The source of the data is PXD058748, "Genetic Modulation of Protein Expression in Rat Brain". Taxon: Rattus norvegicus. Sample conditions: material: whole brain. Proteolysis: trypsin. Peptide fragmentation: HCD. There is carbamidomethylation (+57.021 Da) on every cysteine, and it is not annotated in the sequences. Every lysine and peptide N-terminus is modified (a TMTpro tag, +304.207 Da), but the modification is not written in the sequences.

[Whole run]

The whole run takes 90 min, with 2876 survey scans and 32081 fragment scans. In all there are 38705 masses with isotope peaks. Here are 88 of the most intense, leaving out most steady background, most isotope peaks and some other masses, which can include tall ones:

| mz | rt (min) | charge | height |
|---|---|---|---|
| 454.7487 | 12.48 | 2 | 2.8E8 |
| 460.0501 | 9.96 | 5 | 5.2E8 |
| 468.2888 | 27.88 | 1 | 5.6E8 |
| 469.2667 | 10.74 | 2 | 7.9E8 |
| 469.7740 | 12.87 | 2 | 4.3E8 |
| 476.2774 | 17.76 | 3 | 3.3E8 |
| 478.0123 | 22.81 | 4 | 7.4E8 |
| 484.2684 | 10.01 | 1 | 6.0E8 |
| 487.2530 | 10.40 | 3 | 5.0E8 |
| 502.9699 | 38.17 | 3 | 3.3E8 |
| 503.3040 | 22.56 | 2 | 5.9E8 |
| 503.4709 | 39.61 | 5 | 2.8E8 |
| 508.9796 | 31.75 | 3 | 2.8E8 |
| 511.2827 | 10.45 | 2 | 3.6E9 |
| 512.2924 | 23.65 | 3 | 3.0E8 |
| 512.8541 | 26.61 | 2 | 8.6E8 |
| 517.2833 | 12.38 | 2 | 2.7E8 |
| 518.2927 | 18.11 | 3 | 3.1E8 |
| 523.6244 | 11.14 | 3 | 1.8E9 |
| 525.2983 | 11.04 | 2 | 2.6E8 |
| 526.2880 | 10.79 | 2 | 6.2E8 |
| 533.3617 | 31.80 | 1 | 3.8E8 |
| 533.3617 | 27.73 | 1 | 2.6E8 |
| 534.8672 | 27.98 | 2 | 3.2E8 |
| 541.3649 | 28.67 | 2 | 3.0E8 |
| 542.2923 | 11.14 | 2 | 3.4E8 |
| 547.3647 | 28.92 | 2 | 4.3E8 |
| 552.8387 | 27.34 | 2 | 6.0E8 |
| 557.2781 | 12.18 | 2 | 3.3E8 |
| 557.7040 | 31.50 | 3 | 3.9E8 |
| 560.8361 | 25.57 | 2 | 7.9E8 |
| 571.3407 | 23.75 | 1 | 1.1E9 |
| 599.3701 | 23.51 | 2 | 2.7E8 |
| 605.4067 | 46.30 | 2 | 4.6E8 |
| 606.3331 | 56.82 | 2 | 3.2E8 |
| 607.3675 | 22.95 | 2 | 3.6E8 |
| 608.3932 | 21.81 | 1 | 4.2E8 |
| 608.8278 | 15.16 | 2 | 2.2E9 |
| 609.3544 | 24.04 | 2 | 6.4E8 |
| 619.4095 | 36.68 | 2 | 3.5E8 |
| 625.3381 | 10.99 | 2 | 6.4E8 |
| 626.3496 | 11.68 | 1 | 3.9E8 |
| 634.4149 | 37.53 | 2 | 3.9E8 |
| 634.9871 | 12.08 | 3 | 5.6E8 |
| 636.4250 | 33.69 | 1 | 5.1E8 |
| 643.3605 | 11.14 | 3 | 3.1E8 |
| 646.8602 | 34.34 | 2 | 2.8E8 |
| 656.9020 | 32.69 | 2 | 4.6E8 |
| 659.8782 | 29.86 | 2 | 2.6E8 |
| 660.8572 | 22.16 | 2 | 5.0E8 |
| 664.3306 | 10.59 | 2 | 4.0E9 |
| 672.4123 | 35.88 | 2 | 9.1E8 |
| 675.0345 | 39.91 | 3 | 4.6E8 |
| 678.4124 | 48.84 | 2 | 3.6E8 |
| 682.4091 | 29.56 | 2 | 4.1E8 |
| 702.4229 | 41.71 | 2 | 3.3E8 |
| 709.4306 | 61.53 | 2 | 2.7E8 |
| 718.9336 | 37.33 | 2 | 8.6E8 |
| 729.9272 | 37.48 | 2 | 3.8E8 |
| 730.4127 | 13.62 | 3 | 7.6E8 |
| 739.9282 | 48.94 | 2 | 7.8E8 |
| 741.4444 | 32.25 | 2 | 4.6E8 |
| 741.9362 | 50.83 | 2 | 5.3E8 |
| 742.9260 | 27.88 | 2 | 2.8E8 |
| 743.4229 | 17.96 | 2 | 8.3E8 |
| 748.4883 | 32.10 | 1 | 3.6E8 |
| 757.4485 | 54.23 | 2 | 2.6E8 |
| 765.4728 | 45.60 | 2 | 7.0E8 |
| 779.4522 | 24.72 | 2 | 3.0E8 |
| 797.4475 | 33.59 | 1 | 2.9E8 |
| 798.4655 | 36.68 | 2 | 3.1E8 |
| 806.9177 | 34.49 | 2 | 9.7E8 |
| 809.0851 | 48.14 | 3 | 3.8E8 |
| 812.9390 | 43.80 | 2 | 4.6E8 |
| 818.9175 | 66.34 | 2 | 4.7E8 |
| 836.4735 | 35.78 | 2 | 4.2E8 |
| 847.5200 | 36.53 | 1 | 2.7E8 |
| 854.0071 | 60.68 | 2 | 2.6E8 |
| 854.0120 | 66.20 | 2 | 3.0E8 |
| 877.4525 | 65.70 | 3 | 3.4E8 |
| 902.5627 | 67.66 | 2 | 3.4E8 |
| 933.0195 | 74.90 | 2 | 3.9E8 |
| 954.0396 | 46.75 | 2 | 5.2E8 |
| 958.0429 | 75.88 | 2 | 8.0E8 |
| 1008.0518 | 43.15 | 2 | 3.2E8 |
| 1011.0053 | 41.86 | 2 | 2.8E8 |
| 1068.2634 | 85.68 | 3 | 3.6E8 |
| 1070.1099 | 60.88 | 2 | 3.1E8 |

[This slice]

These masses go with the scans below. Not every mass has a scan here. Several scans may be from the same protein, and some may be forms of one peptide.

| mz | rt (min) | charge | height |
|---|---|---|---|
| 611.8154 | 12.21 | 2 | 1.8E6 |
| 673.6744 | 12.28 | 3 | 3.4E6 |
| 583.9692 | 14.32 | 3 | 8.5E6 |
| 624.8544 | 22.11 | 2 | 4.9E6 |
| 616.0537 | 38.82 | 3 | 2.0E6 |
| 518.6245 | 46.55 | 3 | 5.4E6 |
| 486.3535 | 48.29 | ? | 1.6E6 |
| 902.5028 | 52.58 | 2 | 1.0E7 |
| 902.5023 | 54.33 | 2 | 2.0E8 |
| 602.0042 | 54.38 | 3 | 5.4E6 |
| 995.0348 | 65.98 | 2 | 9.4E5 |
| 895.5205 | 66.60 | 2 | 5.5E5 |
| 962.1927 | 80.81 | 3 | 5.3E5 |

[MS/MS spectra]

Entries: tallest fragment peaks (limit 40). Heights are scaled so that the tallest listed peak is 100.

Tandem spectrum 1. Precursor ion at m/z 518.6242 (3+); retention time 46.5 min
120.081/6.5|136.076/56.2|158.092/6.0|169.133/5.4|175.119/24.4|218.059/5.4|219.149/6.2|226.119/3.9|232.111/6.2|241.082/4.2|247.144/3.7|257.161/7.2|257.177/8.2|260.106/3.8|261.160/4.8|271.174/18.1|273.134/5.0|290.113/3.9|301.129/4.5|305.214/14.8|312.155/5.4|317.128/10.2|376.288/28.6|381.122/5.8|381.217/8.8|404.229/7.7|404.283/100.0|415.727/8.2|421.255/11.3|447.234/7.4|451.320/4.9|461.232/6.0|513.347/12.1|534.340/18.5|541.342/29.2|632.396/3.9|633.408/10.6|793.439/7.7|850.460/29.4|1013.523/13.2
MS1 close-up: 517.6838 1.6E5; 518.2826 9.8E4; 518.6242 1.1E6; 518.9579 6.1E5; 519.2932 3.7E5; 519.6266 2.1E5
Candidate sequences:
* VHYGCVIFVR (near certain, 99%)
Assigned peaks: {"120.081": "imm F", "136.076": "imm Y", "158.092": "y1-NH3", "175.119": "y1", "218.059": "GC internal", "219.149": "FV-CO internal", "232.111": "CV-CO internal", "247.144": "FV internal", "257.161": "y2-NH3", "260.106": "CV internal", "261.160": "IF internal", "271.174": "b2++", "273.134": "HY-CO internal", "301.129": "HY internal", "305.214": "intact tag", "317.128": "GCV internal", "376.288": "a1", "381.122": "YGC internal", "381.217": "b4++", "404.229": "y3-NH3", "404.283": "b1", "421.255": "y3", "461.232": "b5++", "513.347": "a2", "534.340": "y4", "541.342": "b2", "633.408": "y5", "793.439": "y6", "850.460": "y7", "1013.523": "y8"}

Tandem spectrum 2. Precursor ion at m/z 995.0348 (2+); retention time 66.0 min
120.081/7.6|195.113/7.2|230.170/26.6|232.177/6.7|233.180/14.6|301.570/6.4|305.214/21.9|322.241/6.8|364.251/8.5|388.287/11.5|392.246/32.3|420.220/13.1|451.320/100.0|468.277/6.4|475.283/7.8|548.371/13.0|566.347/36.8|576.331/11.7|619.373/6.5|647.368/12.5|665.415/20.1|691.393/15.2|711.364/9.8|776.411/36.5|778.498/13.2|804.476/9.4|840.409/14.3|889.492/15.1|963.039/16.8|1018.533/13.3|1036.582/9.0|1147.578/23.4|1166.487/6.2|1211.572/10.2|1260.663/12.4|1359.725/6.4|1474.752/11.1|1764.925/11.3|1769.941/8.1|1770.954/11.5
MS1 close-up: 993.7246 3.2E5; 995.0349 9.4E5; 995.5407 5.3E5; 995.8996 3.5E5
Candidate sequences:
* SM[+15.9949]TAELEELVDK (near certain, 99%)
Assigned peaks: {"305.214": "intact tag", "364.251": "a1", "392.246": "b1", "451.320": "y1", "475.283": "b2-CH4SO", "566.347": "y2", "576.331": "b3-CH4SO", "647.368": "b4-CH4SO", "665.415": "y3", "711.364": "b4", "776.411": "b5-CH4SO", "778.498": "y4", "840.409": "b5", "889.492": "b6-CH4SO", "963.039": "p-CH4SO++", "1018.533": "b7-CH4SO", "1036.582": "y6", "1147.578": "b8-CH4SO", "1211.572": "b8", "1260.663": "b9-CH4SO", "1359.725": "b10-CH4SO", "1474.752": "b11-CH4SO"}

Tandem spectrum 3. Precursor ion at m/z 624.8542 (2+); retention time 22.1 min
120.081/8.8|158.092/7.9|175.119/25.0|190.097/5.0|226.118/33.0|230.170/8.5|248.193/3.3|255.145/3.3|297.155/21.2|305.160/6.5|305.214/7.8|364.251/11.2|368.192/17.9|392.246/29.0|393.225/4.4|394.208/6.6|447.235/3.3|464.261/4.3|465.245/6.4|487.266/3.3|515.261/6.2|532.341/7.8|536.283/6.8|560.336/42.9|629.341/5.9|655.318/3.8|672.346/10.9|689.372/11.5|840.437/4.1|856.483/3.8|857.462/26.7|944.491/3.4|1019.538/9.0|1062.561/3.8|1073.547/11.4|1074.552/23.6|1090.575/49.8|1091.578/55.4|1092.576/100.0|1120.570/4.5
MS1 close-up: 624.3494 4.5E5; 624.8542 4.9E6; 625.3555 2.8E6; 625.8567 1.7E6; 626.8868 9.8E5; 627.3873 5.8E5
Candidate sequences:
* SPAPQAAFR (near certain, 99%)
Assigned peaks: {"120.081": "imm F", "158.092": "y1-NH3", "175.119": "y1", "297.155": "APQ internal", "305.160": "y2-NH3", "305.214": "intact tag", "364.251": "a1", "368.192": "APQA internal", "392.246": "b1", "393.225": "y3", "394.208": "PAPQ internal", "447.235": "y4-NH3", "464.261": "y4", "465.245": "PAPQA internal", "515.261": "PQAAF internal", "532.341": "a3", "536.283": "PAPQAA internal", "560.336": "b3", "672.346": "y6-NH3", "689.372": "y6", "840.437": "y8-NH3", "856.483": "b6", "857.462": "y8"}

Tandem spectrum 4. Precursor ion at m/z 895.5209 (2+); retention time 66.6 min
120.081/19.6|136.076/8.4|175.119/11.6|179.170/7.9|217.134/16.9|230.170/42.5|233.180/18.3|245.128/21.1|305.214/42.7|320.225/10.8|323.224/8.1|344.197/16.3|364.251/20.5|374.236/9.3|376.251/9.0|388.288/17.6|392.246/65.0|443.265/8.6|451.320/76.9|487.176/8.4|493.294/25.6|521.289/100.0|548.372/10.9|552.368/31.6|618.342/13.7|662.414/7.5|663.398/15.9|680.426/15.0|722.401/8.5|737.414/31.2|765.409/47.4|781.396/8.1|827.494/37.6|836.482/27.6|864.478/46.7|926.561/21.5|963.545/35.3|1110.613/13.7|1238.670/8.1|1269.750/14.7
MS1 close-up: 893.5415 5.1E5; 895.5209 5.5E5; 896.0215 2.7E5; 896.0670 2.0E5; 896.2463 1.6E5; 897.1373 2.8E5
Candidate sequences:
* SEPFVVFQTK (near certain, 99%)
Assigned peaks: {"120.081": "imm F", "217.134": "PF-CO internal", "245.128": "PF internal", "305.214": "intact tag", "344.197": "PFV internal", "364.251": "a1", "392.246": "b1", "443.265": "PFVV internal", "451.320": "y1", "493.294": "a2", "521.289": "b2", "552.368": "y2", "618.342": "b3", "662.414": "y3-H2O", "663.398": "y3-NH3", "680.426": "y3", "737.414": "a4", "765.409": "b4", "827.494": "y4", "836.482": "a5", "864.478": "b5", "926.561": "y5", "963.545": "b6", "1110.613": "b7", "1238.670": "b8", "1269.750": "y8"}

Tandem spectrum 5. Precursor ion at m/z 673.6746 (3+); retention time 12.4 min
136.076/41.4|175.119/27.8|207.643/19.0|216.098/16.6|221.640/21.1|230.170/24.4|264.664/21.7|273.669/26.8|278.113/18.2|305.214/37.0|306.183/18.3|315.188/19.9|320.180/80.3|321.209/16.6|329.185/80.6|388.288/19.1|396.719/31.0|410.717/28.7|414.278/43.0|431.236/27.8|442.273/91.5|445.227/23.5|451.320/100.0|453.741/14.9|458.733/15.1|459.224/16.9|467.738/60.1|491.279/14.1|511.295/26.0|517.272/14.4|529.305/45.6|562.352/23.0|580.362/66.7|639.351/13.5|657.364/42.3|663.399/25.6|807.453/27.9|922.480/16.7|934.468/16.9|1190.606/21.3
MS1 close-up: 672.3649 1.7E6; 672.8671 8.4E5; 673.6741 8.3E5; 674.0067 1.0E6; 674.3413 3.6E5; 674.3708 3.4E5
Candidate sequences:
* HSQYNVDGSM[+15.9949]EK (near certain, 99%)
Assigned peaks: {"136.076": "imm Y", "216.098": "SQ internal", "221.640": "b1++", "278.113": "YN internal", "305.214": "intact tag", "320.180": "b3-H2O++", "329.185": "b3++", "410.717": "b4++", "414.278": "a1", "442.273": "b1", "451.320": "y1", "458.733": "b5-H2O++", "459.224": "b5-NH3++", "467.738": "b5++", "511.295": "b2-H2O", "517.272": "b6++", "529.305": "b2", "562.352": "y2-H2O", "580.362": "y2", "639.351": "b3-H2O", "657.364": "b3", "663.399": "y3-CH4SO", "807.453": "y5-CH4SO", "922.480": "y6-CH4SO", "934.468": "b5"}

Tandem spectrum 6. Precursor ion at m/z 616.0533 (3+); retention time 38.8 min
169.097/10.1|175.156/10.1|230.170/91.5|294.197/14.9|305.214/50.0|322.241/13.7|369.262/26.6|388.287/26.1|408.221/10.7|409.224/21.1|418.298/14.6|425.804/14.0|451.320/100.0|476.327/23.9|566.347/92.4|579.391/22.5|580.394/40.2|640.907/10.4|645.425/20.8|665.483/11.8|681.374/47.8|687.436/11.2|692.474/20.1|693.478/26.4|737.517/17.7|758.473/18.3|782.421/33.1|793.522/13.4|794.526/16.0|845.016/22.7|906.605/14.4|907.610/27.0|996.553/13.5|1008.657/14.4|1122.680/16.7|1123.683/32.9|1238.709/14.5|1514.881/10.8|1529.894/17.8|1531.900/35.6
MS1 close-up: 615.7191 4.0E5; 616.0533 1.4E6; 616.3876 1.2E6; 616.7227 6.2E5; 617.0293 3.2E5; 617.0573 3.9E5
Candidate sequences:
* KLTSELDK (near certain, 98%)
Assigned peaks: {"305.214": "intact tag", "369.262": "b1++", "425.804": "b2++", "451.320": "y1", "476.327": "b3++", "566.347": "y2", "640.907": "b6++", "737.517": "b1", "996.553": "y6"}

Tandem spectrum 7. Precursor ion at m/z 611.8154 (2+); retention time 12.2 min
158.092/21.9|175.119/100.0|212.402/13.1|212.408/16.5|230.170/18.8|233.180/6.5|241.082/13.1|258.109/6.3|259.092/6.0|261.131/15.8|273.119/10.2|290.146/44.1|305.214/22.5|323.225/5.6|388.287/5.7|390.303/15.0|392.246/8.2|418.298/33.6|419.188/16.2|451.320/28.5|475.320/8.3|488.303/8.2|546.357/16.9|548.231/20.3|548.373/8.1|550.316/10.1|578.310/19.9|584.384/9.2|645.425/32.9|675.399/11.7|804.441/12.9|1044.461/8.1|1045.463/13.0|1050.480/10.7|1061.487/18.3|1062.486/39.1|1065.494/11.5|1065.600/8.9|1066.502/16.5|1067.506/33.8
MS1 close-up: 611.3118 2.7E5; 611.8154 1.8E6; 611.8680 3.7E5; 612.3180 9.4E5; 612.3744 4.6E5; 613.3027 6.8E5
Candidate sequences:
* LQEEEDR (near certain, 99%)
Assigned peaks: {"158.092": "y1-NH3", "175.119": "y1", "241.082": "EE-H2O internal", "258.109": "QE internal", "259.092": "EE internal", "273.119": "y2-NH3", "290.146": "y2", "305.214": "intact tag", "390.303": "a1", "418.298": "b1", "419.188": "y3", "546.357": "b2", "548.231": "y4", "675.399": "b3", "804.441": "b4"}

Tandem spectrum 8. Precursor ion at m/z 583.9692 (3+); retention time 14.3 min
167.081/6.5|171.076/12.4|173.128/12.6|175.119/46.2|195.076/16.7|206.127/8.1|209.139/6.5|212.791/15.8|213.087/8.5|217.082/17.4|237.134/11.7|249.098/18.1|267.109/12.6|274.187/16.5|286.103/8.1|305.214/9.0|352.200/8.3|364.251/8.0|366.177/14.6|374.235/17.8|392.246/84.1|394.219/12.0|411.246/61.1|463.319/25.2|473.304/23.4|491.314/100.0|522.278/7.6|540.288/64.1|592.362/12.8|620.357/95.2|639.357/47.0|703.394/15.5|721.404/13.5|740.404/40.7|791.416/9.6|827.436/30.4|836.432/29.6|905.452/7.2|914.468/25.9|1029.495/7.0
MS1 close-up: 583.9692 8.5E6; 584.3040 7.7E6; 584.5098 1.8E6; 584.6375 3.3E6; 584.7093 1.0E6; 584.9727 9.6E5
Candidate sequences:
* SVETDSSTVEHVR (near certain, 99%)
Assigned peaks: {"175.119": "y1", "206.127": "y3++", "209.139": "HV-CO internal", "217.082": "TD internal", "237.134": "HV internal", "249.098": "EH-H2O internal", "267.109": "EH internal", "274.187": "y2", "305.214": "intact tag", "364.251": "a1", "366.177": "VEH internal", "392.246": "b1", "394.219": "y3-NH3", "411.246": "y3", "463.319": "a2", "473.304": "b2-H2O", "491.314": "b2", "522.278": "y4-H2O", "540.288": "y4", "592.362": "a3", "620.357": "b3", "639.357": "y5", "703.394": "b4-H2O", "721.404": "b4", "740.404": "y6", "827.436": "y7", "836.432": "b5", "905.452": "b6-H2O", "914.468": "y8", "1029.495": "y9"}

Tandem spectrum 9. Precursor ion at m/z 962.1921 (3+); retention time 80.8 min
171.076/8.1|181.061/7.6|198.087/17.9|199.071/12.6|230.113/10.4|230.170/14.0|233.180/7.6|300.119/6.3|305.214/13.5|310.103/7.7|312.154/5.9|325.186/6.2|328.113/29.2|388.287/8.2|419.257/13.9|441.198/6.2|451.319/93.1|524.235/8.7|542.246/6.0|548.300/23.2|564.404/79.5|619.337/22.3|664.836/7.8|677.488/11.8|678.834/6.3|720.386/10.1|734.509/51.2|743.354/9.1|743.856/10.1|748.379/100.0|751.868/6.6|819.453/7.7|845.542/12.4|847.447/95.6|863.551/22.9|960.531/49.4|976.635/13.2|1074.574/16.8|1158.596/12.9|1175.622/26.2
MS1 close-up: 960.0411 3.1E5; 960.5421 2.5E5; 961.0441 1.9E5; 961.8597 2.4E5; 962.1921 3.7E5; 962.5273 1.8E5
Candidate sequences:
* NEAEVINM[+15.9949]SEELTQLEGILK (very likely, 90%)
Assigned peaks: {"230.113": "TQ internal", "305.214": "intact tag", "419.257": "b1", "451.319": "y1", "548.300": "b2", "564.404": "y2", "619.337": "b3", "677.488": "y3", "720.386": "a4", "734.509": "y4", "748.379": "b4", "819.453": "a5", "845.542": "y5-H2O", "847.447": "b5", "863.551": "y5", "960.531": "b6", "976.635": "y6", "1074.574": "b7"}

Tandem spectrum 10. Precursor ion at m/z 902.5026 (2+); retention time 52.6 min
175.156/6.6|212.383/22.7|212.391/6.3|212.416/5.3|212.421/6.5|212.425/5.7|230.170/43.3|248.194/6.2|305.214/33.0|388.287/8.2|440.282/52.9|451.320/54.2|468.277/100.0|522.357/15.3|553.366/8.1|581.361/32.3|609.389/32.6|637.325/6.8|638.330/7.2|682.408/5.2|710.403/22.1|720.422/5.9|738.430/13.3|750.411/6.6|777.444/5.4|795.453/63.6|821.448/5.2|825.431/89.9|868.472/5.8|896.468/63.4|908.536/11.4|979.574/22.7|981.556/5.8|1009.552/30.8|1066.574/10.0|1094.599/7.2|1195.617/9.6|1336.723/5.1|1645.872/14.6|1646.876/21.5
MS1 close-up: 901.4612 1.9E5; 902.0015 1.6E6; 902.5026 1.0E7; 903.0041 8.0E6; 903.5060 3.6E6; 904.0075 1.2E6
Candidate sequences:
* YIEDAIGESAK (near certain, 99%)
Assigned peaks: {"305.214": "intact tag", "440.282": "a1", "451.320": "y1", "468.277": "b1", "522.357": "y2", "553.366": "a2", "581.361": "b2", "609.389": "y3", "682.408": "a3", "710.403": "b3", "720.422": "y4-H2O", "738.430": "y4", "777.444": "y5-H2O", "795.453": "y5", "825.431": "b4", "868.472": "a5", "896.468": "b5", "908.536": "y6", "979.574": "y7", "981.556": "a6", "1009.552": "b6", "1066.574": "b7", "1094.599": "y8", "1195.617": "b8", "1336.723": "y10"}

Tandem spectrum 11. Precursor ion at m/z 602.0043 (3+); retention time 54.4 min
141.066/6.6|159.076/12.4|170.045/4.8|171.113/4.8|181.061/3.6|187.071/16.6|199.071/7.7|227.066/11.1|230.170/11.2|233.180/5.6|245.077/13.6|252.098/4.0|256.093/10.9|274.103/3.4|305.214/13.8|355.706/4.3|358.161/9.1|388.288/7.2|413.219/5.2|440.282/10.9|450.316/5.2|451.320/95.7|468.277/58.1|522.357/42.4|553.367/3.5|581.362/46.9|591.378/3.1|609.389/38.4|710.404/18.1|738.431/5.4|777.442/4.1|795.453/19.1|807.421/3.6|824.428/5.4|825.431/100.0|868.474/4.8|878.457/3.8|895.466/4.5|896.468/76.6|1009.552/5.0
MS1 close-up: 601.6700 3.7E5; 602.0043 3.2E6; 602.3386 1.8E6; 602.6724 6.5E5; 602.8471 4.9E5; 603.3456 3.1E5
Same neutral mass as scan 10, in a different charge state, but 2 min later. Shared peaks include scan 10's b4, b5, b6, y1, y2, y3, y4 and y5.
Candidate sequences:
* YIEDAIGESAK (near certain, 99%)
Assigned peaks: {"141.066": "SA-H2O internal", "159.076": "SA internal", "171.113": "IG internal", "187.071": "DA internal", "227.066": "ED-H2O internal", "245.077": "ED internal", "256.093": "GES-H2O internal", "274.103": "GES internal", "305.214": "intact tag", "358.161": "IED internal", "440.282": "a1", "451.320": "y1", "468.277": "b1", "522.357": "y2", "553.367": "a2", "581.362": "b2", "591.378": "y3-H2O", "609.389": "y3", "710.404": "b3", "738.431": "y4", "777.442": "y5-H2O", "795.453": "y5", "807.421": "b4-H2O", "825.431": "b4", "868.474": "a5", "878.457": "b5-H2O", "896.468": "b5", "1009.552": "b6"}

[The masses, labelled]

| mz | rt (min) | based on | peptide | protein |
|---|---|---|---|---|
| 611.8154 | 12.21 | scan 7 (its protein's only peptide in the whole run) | LQEEEDR | Mindy2 (rests on one peptide) |
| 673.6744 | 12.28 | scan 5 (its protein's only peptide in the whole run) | HSQYNVDGSM[+15.9949]EK | Pgam5 (rests on one peptide) |
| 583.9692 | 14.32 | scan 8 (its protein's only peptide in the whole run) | SVETDSSTVEHVR | Cyfip2 (rests on one peptide) |
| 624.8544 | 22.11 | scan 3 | SPAPQAAFR | Shank2 |
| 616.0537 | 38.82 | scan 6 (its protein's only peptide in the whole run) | KLTSELDK | Cdc42bpa (rests on one peptide) |
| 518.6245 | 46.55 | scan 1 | VHYGCVIFVR | Slc17a7 (or a close relative) |
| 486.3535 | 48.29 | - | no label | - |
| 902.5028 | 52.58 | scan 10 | YIEDAIGESAK | Slc17a7 |
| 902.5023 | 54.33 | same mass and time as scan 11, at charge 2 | YIEDAIGESAK | Slc17a7 |
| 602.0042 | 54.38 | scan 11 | YIEDAIGESAK | Slc17a7 |
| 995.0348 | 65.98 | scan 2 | SM[+15.9949]TAELEELVDK | a variant or close relative of Shank2 |
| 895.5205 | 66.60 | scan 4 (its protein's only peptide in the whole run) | SEPFVVFQTK | Tmem132e (rests on one peptide) |
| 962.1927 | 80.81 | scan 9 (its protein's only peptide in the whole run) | NEAEVINM[+15.9949]SEELTQLEGILK | Fryl (rests on one peptide) |

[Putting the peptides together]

- Scans 1, 10 and 11: 2 peptides of Vesicular glutamate transporter 1 (Slc17a7, Q62634). These scans cover residues 167-176 and 273-283 of its 560 residues. 1 of the peptides could also come from a close relative.
- Scans 2 and 3: 2 peptides of SH3 and multiple ankyrin repeat domains protein 2 (Shank2, Q9QX74) or of its close relatives.